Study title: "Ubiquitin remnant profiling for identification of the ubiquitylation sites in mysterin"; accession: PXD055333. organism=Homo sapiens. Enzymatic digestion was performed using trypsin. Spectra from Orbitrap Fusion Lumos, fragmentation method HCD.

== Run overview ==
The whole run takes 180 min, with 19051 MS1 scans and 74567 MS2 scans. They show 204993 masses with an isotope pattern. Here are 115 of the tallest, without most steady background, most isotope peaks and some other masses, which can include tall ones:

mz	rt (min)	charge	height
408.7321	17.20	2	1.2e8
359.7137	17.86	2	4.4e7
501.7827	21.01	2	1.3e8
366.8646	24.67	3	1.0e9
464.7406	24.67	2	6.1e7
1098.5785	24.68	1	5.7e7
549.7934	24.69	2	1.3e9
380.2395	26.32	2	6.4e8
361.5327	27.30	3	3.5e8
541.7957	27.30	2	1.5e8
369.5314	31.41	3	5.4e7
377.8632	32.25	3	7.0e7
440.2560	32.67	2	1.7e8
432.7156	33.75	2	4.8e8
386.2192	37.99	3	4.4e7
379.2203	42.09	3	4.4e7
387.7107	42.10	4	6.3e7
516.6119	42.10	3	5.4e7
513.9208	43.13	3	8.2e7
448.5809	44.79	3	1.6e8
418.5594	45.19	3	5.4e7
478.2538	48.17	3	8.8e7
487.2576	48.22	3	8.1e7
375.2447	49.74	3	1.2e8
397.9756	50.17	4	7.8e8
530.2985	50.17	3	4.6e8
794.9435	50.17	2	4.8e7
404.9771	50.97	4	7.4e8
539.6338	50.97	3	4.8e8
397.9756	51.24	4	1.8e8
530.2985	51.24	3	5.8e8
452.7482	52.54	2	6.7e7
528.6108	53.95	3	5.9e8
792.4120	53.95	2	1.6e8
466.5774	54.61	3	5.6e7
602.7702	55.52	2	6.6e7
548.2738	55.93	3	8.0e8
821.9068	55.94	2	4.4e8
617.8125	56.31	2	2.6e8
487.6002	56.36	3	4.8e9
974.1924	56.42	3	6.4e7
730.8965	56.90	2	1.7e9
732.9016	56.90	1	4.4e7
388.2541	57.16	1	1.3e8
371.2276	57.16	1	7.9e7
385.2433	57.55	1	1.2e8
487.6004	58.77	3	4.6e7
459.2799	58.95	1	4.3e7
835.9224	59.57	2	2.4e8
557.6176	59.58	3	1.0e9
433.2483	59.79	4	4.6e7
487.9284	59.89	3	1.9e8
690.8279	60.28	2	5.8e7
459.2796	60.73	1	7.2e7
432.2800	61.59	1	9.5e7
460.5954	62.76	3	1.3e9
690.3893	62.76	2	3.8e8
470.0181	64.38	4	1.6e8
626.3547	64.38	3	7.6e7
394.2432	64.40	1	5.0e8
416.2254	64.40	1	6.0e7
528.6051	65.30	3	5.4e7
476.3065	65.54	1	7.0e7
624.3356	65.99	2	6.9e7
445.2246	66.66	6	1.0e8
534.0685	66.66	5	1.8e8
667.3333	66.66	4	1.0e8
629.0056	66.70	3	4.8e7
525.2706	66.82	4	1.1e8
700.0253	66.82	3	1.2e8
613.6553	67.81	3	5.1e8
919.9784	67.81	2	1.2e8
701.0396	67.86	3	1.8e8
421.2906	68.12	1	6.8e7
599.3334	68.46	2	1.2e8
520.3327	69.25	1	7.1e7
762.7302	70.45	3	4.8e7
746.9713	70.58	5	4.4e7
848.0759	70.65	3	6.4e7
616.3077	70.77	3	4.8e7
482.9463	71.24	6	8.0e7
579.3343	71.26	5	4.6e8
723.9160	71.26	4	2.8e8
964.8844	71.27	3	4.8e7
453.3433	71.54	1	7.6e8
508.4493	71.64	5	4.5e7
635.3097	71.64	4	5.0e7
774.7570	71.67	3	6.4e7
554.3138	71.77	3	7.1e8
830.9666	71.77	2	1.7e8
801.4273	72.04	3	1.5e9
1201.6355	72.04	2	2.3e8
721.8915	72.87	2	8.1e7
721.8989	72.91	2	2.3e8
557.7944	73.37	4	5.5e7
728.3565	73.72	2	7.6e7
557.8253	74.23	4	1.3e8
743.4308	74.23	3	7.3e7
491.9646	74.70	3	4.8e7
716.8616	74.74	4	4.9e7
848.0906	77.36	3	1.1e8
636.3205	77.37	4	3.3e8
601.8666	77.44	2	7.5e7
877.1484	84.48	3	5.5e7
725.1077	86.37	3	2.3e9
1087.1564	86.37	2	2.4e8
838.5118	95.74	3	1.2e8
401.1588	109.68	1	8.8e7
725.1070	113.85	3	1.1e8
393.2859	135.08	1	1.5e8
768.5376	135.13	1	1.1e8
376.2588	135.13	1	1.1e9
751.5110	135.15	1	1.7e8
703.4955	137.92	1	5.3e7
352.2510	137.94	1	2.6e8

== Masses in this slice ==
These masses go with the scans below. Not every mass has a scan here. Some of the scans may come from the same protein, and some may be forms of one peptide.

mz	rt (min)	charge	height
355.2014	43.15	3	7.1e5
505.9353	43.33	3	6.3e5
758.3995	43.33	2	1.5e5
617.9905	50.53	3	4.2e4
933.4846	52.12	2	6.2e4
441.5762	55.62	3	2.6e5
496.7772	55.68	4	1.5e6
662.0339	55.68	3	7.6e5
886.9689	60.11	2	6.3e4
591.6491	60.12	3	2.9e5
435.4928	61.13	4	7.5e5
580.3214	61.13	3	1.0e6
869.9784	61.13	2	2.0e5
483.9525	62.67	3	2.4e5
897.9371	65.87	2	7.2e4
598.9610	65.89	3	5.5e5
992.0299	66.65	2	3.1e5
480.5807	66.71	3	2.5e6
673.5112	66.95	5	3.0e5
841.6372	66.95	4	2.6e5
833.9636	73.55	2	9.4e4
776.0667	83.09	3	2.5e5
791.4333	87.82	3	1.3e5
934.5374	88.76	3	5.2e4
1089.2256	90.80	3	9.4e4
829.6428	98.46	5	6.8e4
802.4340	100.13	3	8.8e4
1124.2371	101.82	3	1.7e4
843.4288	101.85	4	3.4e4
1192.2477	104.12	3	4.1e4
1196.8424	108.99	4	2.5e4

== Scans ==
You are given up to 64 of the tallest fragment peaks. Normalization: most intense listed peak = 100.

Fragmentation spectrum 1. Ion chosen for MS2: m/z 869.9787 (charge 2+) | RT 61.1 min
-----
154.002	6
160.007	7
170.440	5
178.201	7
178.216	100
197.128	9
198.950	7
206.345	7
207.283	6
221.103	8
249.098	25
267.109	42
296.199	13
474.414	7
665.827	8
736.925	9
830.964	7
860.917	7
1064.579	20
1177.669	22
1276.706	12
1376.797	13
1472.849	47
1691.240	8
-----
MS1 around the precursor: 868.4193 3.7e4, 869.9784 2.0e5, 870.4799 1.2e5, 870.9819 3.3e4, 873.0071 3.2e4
Candidate peptides:
1. EHPVVISK(gg)FIQEAK	50%
2. EHPVVISKFIQEAK(gg)	40%
Localization is not certain.
From: Multifunctional protein CAD (CAD, P27708)
Peaks accounted for (first sequence): 1472.849 [y12] | 267.109 [b2] | 249.098 [b2-H2O] | 1177.669 [y9] | 1064.579 [y8] | 296.199 [internal PVV] | 1276.706 [y10] | 197.128 [internal PV] | 736.925 [y12++]

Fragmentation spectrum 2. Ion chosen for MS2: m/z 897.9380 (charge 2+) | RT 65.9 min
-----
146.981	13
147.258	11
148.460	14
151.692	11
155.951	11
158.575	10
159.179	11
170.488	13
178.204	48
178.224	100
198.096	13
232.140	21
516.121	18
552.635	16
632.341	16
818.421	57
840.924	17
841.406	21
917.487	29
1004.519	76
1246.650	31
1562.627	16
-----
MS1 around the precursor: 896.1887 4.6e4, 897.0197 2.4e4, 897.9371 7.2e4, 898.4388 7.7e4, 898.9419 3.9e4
Candidate peptides:
1. IGSC(cam)MK(gg)SVGEVMGIGR	90%
From: Multifunctional protein CAD (CAD, P27708)
Peaks accounted for: 1004.519 [y10] | 818.421 [y8] | 1246.650 [y11] | 917.487 [y9] | 232.140 [y2]

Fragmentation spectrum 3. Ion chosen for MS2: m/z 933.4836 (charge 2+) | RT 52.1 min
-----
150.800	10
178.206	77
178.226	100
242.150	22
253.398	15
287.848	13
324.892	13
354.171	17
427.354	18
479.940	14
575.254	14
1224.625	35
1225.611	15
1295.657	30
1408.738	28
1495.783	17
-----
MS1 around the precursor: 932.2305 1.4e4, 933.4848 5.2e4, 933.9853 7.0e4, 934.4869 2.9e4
Candidate peptides:
1. LQESLATTETFK(gg)QQK	75%
2. LQESLATTETFKQQK(gg)	15%
Localization is not certain.
From: Long-chain fatty acid transport protein 3 (SLC27A3, Q5K4L6)
Peaks accounted for (first sequence): 1224.625 [y9] | 1295.657 [y10] | 1408.738 [y11] | 242.150 [b2] | 1495.783 [y12] | 354.171 [b3-NH3]

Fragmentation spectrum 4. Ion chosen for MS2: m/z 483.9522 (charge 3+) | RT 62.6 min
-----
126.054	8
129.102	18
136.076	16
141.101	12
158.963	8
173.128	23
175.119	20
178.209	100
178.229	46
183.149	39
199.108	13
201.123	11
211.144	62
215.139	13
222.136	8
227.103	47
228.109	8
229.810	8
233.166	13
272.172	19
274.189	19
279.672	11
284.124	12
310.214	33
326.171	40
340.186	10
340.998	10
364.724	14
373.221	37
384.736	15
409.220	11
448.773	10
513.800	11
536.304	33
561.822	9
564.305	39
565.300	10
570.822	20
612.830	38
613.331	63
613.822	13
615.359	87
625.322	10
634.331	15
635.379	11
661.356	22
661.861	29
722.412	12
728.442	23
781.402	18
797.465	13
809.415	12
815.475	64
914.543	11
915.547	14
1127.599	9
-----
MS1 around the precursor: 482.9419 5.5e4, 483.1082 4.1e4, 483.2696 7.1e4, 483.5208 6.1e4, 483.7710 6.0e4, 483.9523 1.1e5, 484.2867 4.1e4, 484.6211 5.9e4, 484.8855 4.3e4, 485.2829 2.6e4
Candidate peptides:
1. PLVPEVSIK(gg)TPR	99%
From: Multifunctional protein CAD (CAD, P27708)
Peaks accounted for: 615.359 [y4] | 815.475 [y6] | 211.144 [b2] | 326.171 [internal VPE] | 183.149 [a2] | 373.221 [y3] | 310.214 [b3] | 536.304 [b5] | 728.442 [y5] | 570.822 [y9++] | 175.119 [y1] | 272.172 [y2] | 364.724 [y5++] | 797.465 [y6-H2O] | 722.412 [b7] | 635.379 [b6] | 914.543 [y7] | 448.773 [y7-H2O++] | 561.822 [y9-H2O++]

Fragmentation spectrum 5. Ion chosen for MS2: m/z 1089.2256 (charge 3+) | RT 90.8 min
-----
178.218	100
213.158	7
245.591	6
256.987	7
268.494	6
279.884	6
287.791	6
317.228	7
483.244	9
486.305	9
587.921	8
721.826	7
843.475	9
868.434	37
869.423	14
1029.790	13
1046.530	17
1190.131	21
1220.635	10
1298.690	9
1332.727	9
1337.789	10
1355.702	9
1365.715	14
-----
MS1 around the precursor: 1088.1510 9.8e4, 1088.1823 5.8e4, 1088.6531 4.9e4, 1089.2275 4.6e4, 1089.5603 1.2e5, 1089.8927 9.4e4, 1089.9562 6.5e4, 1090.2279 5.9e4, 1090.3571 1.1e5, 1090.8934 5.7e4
Candidate peptides:
1. VIMGEEVEPVGLM(ox)TGSGVVGVK(gg)VPQFSFSR	60%
From: Multifunctional protein CAD (CAD, P27708), if the peptide is right
Peaks accounted for: 868.434 [y7] | 1190.131 [y22++] | 869.423 [b8-H2O] | 1365.715 [y11] | 213.158 [b2]

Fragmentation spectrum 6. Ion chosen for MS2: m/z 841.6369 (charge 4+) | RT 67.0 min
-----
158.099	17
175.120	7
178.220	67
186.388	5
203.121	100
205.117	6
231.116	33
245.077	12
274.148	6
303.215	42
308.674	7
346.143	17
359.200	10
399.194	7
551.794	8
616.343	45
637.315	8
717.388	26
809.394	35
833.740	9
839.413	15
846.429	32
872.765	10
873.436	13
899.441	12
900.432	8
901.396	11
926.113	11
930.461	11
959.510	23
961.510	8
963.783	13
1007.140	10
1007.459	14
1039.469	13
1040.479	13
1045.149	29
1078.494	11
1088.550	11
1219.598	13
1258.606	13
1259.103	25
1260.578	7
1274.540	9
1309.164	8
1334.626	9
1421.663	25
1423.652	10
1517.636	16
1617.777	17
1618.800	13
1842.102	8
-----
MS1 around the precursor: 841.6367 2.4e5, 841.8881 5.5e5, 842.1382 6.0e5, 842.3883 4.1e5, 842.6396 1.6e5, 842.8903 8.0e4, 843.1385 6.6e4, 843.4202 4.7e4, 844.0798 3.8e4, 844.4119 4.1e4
Candidate peptides:
1. MVDENC(cam)VGFDHTVK(gg)PVSDMELETPTDKR	99%
From: Multifunctional protein CAD (CAD, P27708)
Peaks accounted for: 203.121 [a2] | 616.343 [y5] | 303.215 [y2] | 809.394 [y14++] | 231.116 [b2] | 846.429 [y7] | 1045.149 [y26+++] | 717.388 [y6] | 1421.663 [y12] | 1259.103 [y21++ iso1] | 959.510 [y8] | 1617.777 [y14] | 346.143 [b3] | 839.413 [y21+++] | 963.783 [y24+++] | 1219.598 [y10] | 1258.606 [y21++] | 245.077 [internal DE] | 930.461 [y15++] | 1088.550 [y9] | 359.200 [y6++] | 1334.626 [y11] | 308.674 [y5++] | 175.120 [y1]

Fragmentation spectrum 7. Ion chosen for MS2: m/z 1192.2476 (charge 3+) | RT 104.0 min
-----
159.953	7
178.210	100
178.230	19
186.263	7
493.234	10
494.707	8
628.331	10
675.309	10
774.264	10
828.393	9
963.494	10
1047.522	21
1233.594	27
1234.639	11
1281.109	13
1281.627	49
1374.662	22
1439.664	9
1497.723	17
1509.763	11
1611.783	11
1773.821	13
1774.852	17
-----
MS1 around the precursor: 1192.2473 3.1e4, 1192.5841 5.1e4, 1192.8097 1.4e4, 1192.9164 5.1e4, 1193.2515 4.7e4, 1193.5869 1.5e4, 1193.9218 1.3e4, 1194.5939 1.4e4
Candidate peptides:
1. QIDTVAAEWPAQTNYLYLTYWGTTHDLTFR	60%
From: Multifunctional protein CAD (CAD, P27708), if the peptide is right
Peaks accounted for: 1233.594 [y10] | 1047.522 [y9] | 1497.723 [y12] | 1281.109 [y21++] | 675.309 [internal PAQTNY] | 628.331 [b6] | 828.393 [b8]

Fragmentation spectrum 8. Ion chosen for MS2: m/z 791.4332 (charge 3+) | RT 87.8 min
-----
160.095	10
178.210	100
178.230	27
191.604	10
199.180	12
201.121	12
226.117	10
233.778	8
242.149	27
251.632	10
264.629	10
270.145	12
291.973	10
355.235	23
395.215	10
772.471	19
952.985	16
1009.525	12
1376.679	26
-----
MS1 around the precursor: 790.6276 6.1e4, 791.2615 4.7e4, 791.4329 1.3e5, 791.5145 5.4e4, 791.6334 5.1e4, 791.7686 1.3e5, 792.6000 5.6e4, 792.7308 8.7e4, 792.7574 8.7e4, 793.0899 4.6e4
Candidate peptides:
1. GAIILSSLLQSC(cam)DLEVANK(gg)VK	85%
2. GAIILSSLLQSC(cam)DLEVANKVK(gg)	5%
Localization is not certain.
From: Pumilio homolog 3 (PUM3, Q15397)
Peaks accounted for (first sequence): 242.149 [b3] | 1376.679 [y11] | 355.235 [b4] | 772.471 [y6] | 952.985 [y16++] | 1009.525 [y17++]

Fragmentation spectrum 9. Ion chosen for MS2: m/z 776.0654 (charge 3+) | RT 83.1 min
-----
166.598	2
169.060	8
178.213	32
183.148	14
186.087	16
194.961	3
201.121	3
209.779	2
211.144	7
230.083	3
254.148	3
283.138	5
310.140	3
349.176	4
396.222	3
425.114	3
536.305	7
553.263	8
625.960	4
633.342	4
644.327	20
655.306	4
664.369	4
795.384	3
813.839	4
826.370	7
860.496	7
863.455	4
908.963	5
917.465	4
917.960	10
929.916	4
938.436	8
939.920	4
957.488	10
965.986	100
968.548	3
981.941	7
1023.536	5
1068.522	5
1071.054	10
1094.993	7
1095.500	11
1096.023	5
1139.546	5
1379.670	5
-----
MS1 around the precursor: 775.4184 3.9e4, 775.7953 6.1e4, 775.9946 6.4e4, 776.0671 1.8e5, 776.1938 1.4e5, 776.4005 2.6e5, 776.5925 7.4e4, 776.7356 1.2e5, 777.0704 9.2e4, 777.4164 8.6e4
Candidate peptides:
1. GQPLPPDLLQQAK(gg)C(cam)LGFSDK	90%
From: Multifunctional protein CAD (CAD, P27708)
Peaks accounted for: 965.986 [y16++] | 186.087 [b2] | 183.148 [internal PL-CO] | 1071.054 [y18++] | 957.488 [y16-NH3++] | 917.960 [y15++ iso1] | 169.060 [b2-NH3] | 553.263 [y5] | 211.144 [internal PL] | 826.370 [y7] | 536.305 [internal PPDLL] | 1139.546 [y9] | 908.963 [y15-NH3++] | 1068.522 [y8] | 283.138 [b3] | 917.465 [y15++] | 664.369 [internal PPDLLQ] | 349.176 [y3] | 396.222 [b4] | 310.140 [internal PPD]

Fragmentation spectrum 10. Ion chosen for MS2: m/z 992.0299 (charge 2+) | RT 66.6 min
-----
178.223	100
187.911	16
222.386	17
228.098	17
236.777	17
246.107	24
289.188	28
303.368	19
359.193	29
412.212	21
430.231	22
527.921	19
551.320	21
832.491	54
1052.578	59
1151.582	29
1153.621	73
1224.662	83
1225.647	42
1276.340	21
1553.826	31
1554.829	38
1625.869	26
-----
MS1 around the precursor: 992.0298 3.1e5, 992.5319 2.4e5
Candidate peptides:
1. SSALASK(gg)ATGYPLAYVAAK	99%
From: Multifunctional protein CAD (CAD, P27708)
Peaks accounted for: 1224.662 [y12] | 1153.621 [y11] | 1052.578 [y10] | 832.491 [y8] | 1554.829 [y14 iso1] | 1553.826 [y14] | 1151.582 [b11] | 359.193 [b4] | 289.188 [y3] | 246.107 [b3] | 430.231 [b5] | 551.320 [y5] | 228.098 [b3-H2O]

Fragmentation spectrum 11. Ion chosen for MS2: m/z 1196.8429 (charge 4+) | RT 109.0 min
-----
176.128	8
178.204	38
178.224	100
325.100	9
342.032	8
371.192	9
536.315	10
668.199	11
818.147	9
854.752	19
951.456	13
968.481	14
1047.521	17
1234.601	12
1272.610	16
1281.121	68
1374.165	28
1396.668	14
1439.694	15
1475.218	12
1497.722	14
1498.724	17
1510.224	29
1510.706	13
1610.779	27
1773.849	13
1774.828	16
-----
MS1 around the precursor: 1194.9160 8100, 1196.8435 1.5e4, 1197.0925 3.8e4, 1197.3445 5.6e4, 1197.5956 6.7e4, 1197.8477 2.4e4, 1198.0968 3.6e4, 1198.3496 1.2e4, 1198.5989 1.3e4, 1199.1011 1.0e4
Candidate peptides:
1. QELGIC(cam)PAVK(gg)QIDTVAAEWPAQTNYLYLTYWGTTHDLTFR	90%
From: Multifunctional protein CAD (CAD, P27708)
Peaks accounted for: 1281.121 [y21++] | 1374.165 [y22++] | 1610.779 [y13] | 1047.521 [y9] | 1498.724 [y12 iso1] | 1272.610 [y21-NH3++] | 1396.668 [y11] | 968.481 [b9] | 1497.722 [y12] | 951.456 [b9-NH3] | 1773.849 [y14] | 536.315 [y4] | 371.192 [b3]

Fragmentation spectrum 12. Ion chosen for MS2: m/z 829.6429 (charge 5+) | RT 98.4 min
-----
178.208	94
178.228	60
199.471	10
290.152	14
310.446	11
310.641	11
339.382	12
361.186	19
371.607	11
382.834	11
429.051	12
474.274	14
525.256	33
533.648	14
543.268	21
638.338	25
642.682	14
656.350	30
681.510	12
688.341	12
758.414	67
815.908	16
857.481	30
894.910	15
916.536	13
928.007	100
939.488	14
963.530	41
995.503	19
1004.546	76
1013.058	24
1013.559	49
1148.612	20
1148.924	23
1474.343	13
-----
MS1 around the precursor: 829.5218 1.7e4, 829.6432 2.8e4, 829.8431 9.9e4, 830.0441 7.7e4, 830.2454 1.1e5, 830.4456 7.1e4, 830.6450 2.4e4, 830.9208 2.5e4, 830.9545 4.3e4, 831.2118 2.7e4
Candidate peptides:
1. AAFALGGLGSGFASNREELSALVAPAFAHTSQVLVDK(gg)SLK	50%
2. AAFALGGLGSGFASNREELSALVAPAFAHTSQVLVDKSLK(gg)	10%
Localization is not certain.
From: Multifunctional protein CAD (CAD, P27708), if the peptide is right
Peaks accounted for (first sequence): 928.007 [y16++] | 1004.546 [y18-NH3++] | 758.414 [b9] | 1013.559 [y18++ iso1] | 963.530 [y17++] | 1013.058 [y18++] | 1148.612 [y32+++] | 995.503 [b21-NH3++] | 361.186 [b4] | 474.274 [b5] | 642.682 [y17+++] | 290.152 [b3] | 916.536 [y7]

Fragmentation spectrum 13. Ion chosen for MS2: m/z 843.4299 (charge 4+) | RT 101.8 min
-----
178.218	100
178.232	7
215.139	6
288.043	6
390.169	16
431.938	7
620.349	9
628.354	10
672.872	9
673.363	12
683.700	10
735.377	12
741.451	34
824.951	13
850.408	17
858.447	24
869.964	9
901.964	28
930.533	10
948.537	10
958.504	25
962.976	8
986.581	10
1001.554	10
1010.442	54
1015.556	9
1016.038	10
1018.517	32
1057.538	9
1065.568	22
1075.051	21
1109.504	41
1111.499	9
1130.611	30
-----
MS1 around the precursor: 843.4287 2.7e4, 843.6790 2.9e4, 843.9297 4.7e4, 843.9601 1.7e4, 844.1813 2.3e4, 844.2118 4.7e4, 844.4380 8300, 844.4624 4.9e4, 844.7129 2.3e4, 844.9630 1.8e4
Candidate peptides:
1. LLK(gg)DVFRPGDVFFNTGDLLVC(cam)DDQGFLR	90%
From: Long-chain fatty acid transport protein 3 (SLC27A3, Q5K4L6)
Peaks accounted for: 1010.442 [y8] | 1109.504 [y9] | 1018.517 [b17++] | 1075.051 [b18++] | 850.408 [y7] | 824.951 [b13++] | 735.377 [y6] | 986.581 [b7] | 628.354 [b10++] | 620.349 [y5]

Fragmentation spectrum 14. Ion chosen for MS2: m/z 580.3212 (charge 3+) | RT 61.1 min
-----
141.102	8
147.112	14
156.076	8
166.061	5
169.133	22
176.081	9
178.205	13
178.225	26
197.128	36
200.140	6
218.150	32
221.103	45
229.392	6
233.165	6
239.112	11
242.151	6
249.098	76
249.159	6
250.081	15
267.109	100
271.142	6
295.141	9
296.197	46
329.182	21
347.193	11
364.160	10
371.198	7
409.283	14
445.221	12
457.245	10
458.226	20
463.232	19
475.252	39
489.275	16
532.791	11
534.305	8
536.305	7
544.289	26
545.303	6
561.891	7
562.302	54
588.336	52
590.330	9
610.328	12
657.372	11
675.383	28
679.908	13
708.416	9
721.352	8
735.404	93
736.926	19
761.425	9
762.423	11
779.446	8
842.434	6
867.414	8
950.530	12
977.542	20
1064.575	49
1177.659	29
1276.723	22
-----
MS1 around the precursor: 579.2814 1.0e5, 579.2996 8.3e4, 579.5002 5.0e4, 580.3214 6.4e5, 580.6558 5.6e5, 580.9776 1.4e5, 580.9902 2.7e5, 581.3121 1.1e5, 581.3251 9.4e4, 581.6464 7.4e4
Candidate peptides:
1. EHPVVISK(gg)FIQEAK	99%
From: Multifunctional protein CAD (CAD, P27708)
Peaks accounted for: 267.109 [b2] | 735.404 [y6] | 249.098 [b2-H2O] | 562.302 [b5] | 588.336 [y5] | 1064.575 [y8] | 296.197 [internal PVV] | 475.252 [y4] | 197.128 [internal PV] | 218.150 [y2] | 1177.659 [y9] | 675.383 [b6] | 544.289 [b5-H2O] | 1276.723 [y10] | 169.133 [internal PV-CO] | 329.182 [y3-H2O] | 458.226 [y4-NH3] | 977.542 [y7] | 463.232 [b4] | 736.926 [y12++] | 489.275 [y7++] | 147.112 [y1] | 409.283 [internal PVVI] | 445.221 [b4-H2O] | 657.372 [b6-H2O] | 532.791 [y8++] | 347.193 [y3] | 239.112 [a2] | 457.245 [y4-H2O] | 364.160 [b3] | 590.330 [internal ISK(gg)F] | 534.305 [a5] | 242.151 [internal IQ] | 200.140 [y2-H2O]

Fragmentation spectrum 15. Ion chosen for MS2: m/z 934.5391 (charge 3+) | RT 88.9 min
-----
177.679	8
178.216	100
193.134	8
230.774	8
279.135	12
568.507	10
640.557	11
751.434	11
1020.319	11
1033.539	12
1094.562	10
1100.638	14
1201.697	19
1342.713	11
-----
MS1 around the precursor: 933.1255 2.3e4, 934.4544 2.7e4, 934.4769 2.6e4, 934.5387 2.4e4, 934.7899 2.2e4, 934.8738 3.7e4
Candidate peptides:
1. IK(gg)AIVHAVGQELQVTGPFNLQLIAK	60%
From: Multifunctional protein CAD (CAD, P27708), if the peptide is right
Peaks accounted for: 1201.697 [y11] | 1100.638 [y10] | 751.434 [b13++]

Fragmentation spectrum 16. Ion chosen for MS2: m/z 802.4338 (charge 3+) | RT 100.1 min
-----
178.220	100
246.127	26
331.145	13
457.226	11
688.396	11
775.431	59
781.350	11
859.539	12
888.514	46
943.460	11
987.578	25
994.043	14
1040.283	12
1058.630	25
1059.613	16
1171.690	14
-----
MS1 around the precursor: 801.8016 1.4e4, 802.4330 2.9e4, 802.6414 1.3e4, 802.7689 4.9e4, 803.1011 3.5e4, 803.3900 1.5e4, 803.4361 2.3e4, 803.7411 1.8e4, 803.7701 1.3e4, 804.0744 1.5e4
Candidate peptides:
1. C(cam)LGFSDK(gg)QIALAVLSTELAVR	90%
From: Multifunctional protein CAD (CAD, P27708)
Peaks accounted for: 775.431 [y7] | 888.514 [y8] | 246.127 [a2] | 1058.630 [y10] | 987.578 [y9] | 1171.690 [y11] | 331.145 [b3] | 688.396 [y6]

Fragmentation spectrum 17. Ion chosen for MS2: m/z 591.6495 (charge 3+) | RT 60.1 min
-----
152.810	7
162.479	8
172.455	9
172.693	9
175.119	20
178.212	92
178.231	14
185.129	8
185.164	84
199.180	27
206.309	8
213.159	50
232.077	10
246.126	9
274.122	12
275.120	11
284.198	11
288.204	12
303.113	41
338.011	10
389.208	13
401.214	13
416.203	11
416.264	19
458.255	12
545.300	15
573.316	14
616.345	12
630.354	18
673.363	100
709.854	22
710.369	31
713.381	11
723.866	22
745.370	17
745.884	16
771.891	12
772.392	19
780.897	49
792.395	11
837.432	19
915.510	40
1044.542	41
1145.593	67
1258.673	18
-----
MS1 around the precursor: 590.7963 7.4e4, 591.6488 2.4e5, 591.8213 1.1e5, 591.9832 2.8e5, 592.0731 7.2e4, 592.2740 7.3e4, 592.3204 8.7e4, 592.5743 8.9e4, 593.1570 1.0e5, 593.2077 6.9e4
Candidate peptides:
1. VLAAC(cam)LTEK(gg)GAEQLR	99%
From: 17-beta-hydroxysteroid dehydrogenase type 6 (HSD17B6, O14756) (or a close relative)
Peaks accounted for: 673.363 [y6] | 185.164 [a2] | 1145.593 [y9] | 213.159 [b2] | 780.897 [y13++] | 303.113 [internal AAC(cam)] | 1044.542 [y8] | 915.510 [y7] | 709.854 [y11++] | 175.119 [y1] | 416.264 [y3] | 837.432 [y14++] | 772.392 [y13-NH3++] | 1258.673 [y10] | 745.370 [y12++] | 545.300 [y4] | 458.255 [y7++] | 616.345 [y5] | 771.891 [y13-H2O++] | 288.204 [y2] | 274.122 [internal C(cam)L] | 284.198 [b3] | 232.077 [internal AC(cam)] | 246.126 [internal C(cam)L-CO] | 185.129 [internal LA]

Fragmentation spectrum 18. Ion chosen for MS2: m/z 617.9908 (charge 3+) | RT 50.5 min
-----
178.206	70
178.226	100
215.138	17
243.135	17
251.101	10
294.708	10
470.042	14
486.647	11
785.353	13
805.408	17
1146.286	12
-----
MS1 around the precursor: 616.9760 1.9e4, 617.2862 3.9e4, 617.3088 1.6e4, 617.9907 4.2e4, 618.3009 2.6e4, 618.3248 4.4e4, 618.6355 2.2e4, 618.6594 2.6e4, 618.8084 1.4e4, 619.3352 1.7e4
Candidate peptides:
1. EIIEVLQK(gg)GDGNAHSK	60%
From: Pumilio homolog 3 (PUM3, Q15397), if the peptide is right
Peaks accounted for: 243.135 [b2] | 805.408 [y14++] | 215.138 [a2] | 785.353 [y8]

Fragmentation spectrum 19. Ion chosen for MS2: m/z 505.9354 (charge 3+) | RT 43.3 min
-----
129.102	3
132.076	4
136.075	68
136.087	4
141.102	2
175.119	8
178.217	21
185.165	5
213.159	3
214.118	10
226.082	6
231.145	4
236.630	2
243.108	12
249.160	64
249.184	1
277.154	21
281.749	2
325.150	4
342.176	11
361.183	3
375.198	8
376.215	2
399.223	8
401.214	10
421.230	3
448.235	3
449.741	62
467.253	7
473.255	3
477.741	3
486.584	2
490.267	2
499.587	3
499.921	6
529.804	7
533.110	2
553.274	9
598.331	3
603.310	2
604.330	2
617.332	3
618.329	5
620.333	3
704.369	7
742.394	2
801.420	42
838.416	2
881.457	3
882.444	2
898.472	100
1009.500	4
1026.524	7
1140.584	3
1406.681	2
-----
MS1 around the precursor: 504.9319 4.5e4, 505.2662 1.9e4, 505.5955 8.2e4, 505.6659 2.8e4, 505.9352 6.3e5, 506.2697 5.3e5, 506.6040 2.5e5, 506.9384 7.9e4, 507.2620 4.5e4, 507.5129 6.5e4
Candidate peptides:
1. YLVNQPPSK(gg)AER	99%
From: Long-chain fatty acid transport protein 3 (SLC27A3, Q5K4L6)
Peaks accounted for: 898.472 [y7] | 136.075 [Imm-Y] | 249.160 [a2] | 449.741 [y7++] | 801.420 [y6] | 277.154 [b2] | 243.108 [internal NQ] | 342.176 [internal VNQ] | 401.214 [y6++] | 214.118 [internal VN] | 175.119 [y1] | 375.198 [y3] | 704.369 [y5] | 1026.524 [y8] | 618.329 [b5] | 185.165 [internal LV-CO] | 1009.500 [y8-NH3] | 213.159 [internal LV] | 620.333 [y10++] | 881.457 [b8-H2O] | 1140.584 [y9] | 617.332 [y4] | 490.267 [b4] | 882.444 [b8-NH3]

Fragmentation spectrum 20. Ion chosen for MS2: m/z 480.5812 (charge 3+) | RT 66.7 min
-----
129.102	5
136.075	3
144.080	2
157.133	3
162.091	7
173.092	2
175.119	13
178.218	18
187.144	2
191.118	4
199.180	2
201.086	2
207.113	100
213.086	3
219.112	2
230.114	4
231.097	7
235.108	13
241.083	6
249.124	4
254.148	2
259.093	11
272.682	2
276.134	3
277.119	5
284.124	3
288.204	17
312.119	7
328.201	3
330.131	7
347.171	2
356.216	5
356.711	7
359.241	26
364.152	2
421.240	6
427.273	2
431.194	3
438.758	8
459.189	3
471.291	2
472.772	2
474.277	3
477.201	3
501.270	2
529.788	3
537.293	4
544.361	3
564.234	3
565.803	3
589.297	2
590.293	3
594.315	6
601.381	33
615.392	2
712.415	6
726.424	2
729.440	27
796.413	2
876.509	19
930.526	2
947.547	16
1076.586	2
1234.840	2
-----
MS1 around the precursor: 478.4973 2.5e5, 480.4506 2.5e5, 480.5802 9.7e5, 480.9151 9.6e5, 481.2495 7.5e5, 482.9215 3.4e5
Candidate peptides:
1. SFEEAFQK(gg)ALR	99%
From: Multifunctional protein CAD (CAD, P27708)
Peaks accounted for: 207.113 [a2] | 601.381 [y4] | 729.440 [y5] | 359.241 [y3] | 876.509 [y6] | 288.204 [y2] | 947.547 [y7] | 235.108 [b2] | 175.119 [y1] | 259.093 [internal EE] | 438.758 [y6++] | 231.097 [internal EE-CO] | 312.119 [internal EEA-H2O] | 356.711 [y5-NH3++] | 330.131 [internal EEA] | 594.315 [y9-H2O++] | 712.415 [y5-NH3] | 241.083 [internal EE-H2O] | 277.119 [internal FE] | 249.124 [internal FE-CO] | 191.118 [internal AF-CO] | 477.201 [internal FEEA] | 474.277 [y7++] | 276.134 [internal FQ] | 529.788 [y8-H2O++] | 564.234 [b5] | 201.086 [internal EA] | 1076.586 [y8] | 930.526 [y7-NH3] | 364.152 [b3] | 219.112 [internal AF] | 173.092 [internal EA-CO] | 347.171 [internal AFQ]

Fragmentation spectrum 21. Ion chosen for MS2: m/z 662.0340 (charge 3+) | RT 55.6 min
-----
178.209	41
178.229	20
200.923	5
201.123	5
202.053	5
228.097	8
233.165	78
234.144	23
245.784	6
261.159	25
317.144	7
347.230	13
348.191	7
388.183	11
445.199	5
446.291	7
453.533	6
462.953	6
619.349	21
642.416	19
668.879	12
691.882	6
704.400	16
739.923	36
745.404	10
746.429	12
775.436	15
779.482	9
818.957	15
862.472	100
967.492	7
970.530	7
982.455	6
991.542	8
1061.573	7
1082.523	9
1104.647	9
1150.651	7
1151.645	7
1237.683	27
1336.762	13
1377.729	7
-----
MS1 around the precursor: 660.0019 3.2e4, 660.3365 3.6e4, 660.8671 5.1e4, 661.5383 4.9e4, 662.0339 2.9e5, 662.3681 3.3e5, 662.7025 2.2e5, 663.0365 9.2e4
Candidate peptides:
1. FLSSAAAVSK(gg)EHPVVISK	99%
From: Multifunctional protein CAD (CAD, P27708)
Peaks accounted for: 862.472 [y16++] | 233.165 [a2] | 739.923 [y13++] | 1237.683 [y10] | 261.159 [b2] | 234.144 [y2] | 619.349 [y10++] | 642.416 [y6] | 704.400 [y12++] | 775.436 [y14++] | 818.957 [y15++] | 1336.762 [y11] | 347.230 [y3] | 668.879 [y11++] | 779.482 [y7] | 348.191 [b3] | 1151.645 [y9 iso1] | 1150.651 [y9] | 446.291 [y4] | 317.144 [internal SSAA] | 201.123 [internal LS]

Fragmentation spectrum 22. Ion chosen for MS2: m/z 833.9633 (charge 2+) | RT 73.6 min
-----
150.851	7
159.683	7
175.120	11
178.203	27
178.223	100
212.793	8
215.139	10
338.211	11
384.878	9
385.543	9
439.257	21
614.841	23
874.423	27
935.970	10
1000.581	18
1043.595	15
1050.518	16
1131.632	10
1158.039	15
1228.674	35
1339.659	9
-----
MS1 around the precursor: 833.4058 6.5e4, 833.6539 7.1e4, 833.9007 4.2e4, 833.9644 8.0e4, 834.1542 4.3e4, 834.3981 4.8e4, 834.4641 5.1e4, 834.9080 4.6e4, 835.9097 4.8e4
Candidate peptides:
1. (pyro)-QILTPMAQK(gg)EAVIK	80%
2. (pyro)-QILTPMAQKEAVIK(gg)	10%
Localization is not certain.
From: Pumilio homolog 3 (PUM3, Q15397)
Peaks accounted for (first sequence): 1228.674 [y10] | 614.841 [y10++] | 439.257 [b4] | 1000.581 [y8] | 338.211 [b3] | 1131.632 [y9]

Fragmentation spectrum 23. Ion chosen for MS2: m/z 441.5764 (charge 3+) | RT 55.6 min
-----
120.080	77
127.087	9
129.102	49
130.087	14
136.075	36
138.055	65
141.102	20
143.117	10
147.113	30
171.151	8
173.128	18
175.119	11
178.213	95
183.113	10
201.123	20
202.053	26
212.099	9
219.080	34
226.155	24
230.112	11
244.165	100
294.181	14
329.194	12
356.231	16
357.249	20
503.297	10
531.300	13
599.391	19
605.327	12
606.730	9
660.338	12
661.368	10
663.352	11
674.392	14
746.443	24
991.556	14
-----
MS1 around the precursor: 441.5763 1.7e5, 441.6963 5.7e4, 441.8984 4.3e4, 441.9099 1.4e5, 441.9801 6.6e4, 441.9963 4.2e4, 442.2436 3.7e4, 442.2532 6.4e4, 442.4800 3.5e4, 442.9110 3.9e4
Candidate peptides:
1. AM(ox)LSTGFK(gg)IPK	99%
From: Multifunctional protein CAD (CAD, P27708)
Peaks accounted for: 244.165 [y2] | 120.080 [Imm-F] | 129.102 [y1-H2O] | 219.080 [b2] | 147.113 [y1] | 226.155 [y2-H2O] | 357.249 [y3] | 599.391 [y4] | 130.087 [y1-NH3] | 991.556 [y8] | 660.338 [b7-CH4SO] | 503.297 [internal FK(gg)I]

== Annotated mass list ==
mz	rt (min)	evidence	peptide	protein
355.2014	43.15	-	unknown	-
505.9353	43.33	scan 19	YLVNQPPSK(gg)AER	SLC27A3
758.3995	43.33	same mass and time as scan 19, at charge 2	YLVNQPPSK(gg)AER	SLC27A3
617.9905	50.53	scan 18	EIIEVLQK(gg)GDGNAHSK (uncertain)	PUM3, if the peptide is right
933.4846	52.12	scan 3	LQESLATTETFK(gg)QQK (site uncertain)	SLC27A3
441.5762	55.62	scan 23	AM(ox)LSTGFK(gg)IPK	CAD
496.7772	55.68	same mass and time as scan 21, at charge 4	FLSSAAAVSK(gg)EHPVVISK	CAD
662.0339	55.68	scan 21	FLSSAAAVSK(gg)EHPVVISK	CAD
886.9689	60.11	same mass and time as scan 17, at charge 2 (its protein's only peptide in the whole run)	VLAAC(cam)LTEK(gg)GAEQLR	HSD17B6 (or a close relative) (rests on one peptide)
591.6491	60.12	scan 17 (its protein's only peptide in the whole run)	VLAAC(cam)LTEK(gg)GAEQLR	HSD17B6 (or a close relative) (rests on one peptide)
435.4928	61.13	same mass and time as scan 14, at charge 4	EHPVVISK(gg)FIQEAK	CAD
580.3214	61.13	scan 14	EHPVVISK(gg)FIQEAK	CAD
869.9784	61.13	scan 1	EHPVVISK(gg)FIQEAK (site uncertain)	CAD
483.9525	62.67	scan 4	PLVPEVSIK(gg)TPR	CAD
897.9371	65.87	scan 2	IGSC(cam)MK(gg)SVGEVMGIGR	CAD
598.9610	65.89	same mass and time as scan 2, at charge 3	IGSC(cam)MK(gg)SVGEVMGIGR	CAD
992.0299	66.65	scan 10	SSALASK(gg)ATGYPLAYVAAK	CAD
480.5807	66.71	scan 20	SFEEAFQK(gg)ALR	CAD
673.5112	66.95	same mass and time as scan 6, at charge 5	MVDENC(cam)VGFDHTVK(gg)PVSDMELETPTDKR	CAD
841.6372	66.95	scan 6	MVDENC(cam)VGFDHTVK(gg)PVSDMELETPTDKR	CAD
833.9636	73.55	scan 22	(pyro)-QILTPMAQK(gg)EAVIK (site uncertain)	PUM3
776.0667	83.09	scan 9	GQPLPPDLLQQAK(gg)C(cam)LGFSDK	CAD
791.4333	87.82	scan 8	GAIILSSLLQSC(cam)DLEVANK(gg)VK (site uncertain)	PUM3
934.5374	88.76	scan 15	IK(gg)AIVHAVGQELQVTGPFNLQLIAK (uncertain)	CAD, if the peptide is right
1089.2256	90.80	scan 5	VIMGEEVEPVGLM(ox)TGSGVVGVK(gg)VPQFSFSR (uncertain)	CAD, if the peptide is right
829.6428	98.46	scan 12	AAFALGGLGSGFASNREELSALVAPAFAHTSQVLVDK(gg)SLK (uncertain)	CAD, if the peptide is right
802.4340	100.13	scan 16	C(cam)LGFSDK(gg)QIALAVLSTELAVR	CAD
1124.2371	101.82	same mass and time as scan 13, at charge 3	LLK(gg)DVFRPGDVFFNTGDLLVC(cam)DDQGFLR	SLC27A3
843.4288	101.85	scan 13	LLK(gg)DVFRPGDVFFNTGDLLVC(cam)DDQGFLR	SLC27A3
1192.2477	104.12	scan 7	QIDTVAAEWPAQTNYLYLTYWGTTHDLTFR (uncertain)	CAD, if the peptide is right
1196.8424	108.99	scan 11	QELGIC(cam)PAVK(gg)QIDTVAAEWPAQTNYLYLTYWGTTHDLTFR	CAD

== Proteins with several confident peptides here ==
- Scans 1, 2, 4, 6, 9, 10, 11, 14, 16, 20, 21 and 23: 11 peptides of Multifunctional protein CAD (CAD, P27708). These scans cover residues 157-168, 690-708, 755-809, 855-888, 892-931, 1110-1133 and 1302-1312 of its 2225 residues. Scans 5, 7, 12 and 15 may belong here too.
- Scans 3, 13 and 19: 3 peptides of Long-chain fatty acid transport protein 3 (SLC27A3, Q5K4L6). These scans cover residues 381-392, 512-539 and 624-638 of its 683 residues.
- Scans 8 and 22: 2 peptides of Pumilio homolog 3 (PUM3, Q15397). These scans cover residues 311-324 and 599-619 of its 648 residues. Scan 18 may belong here too.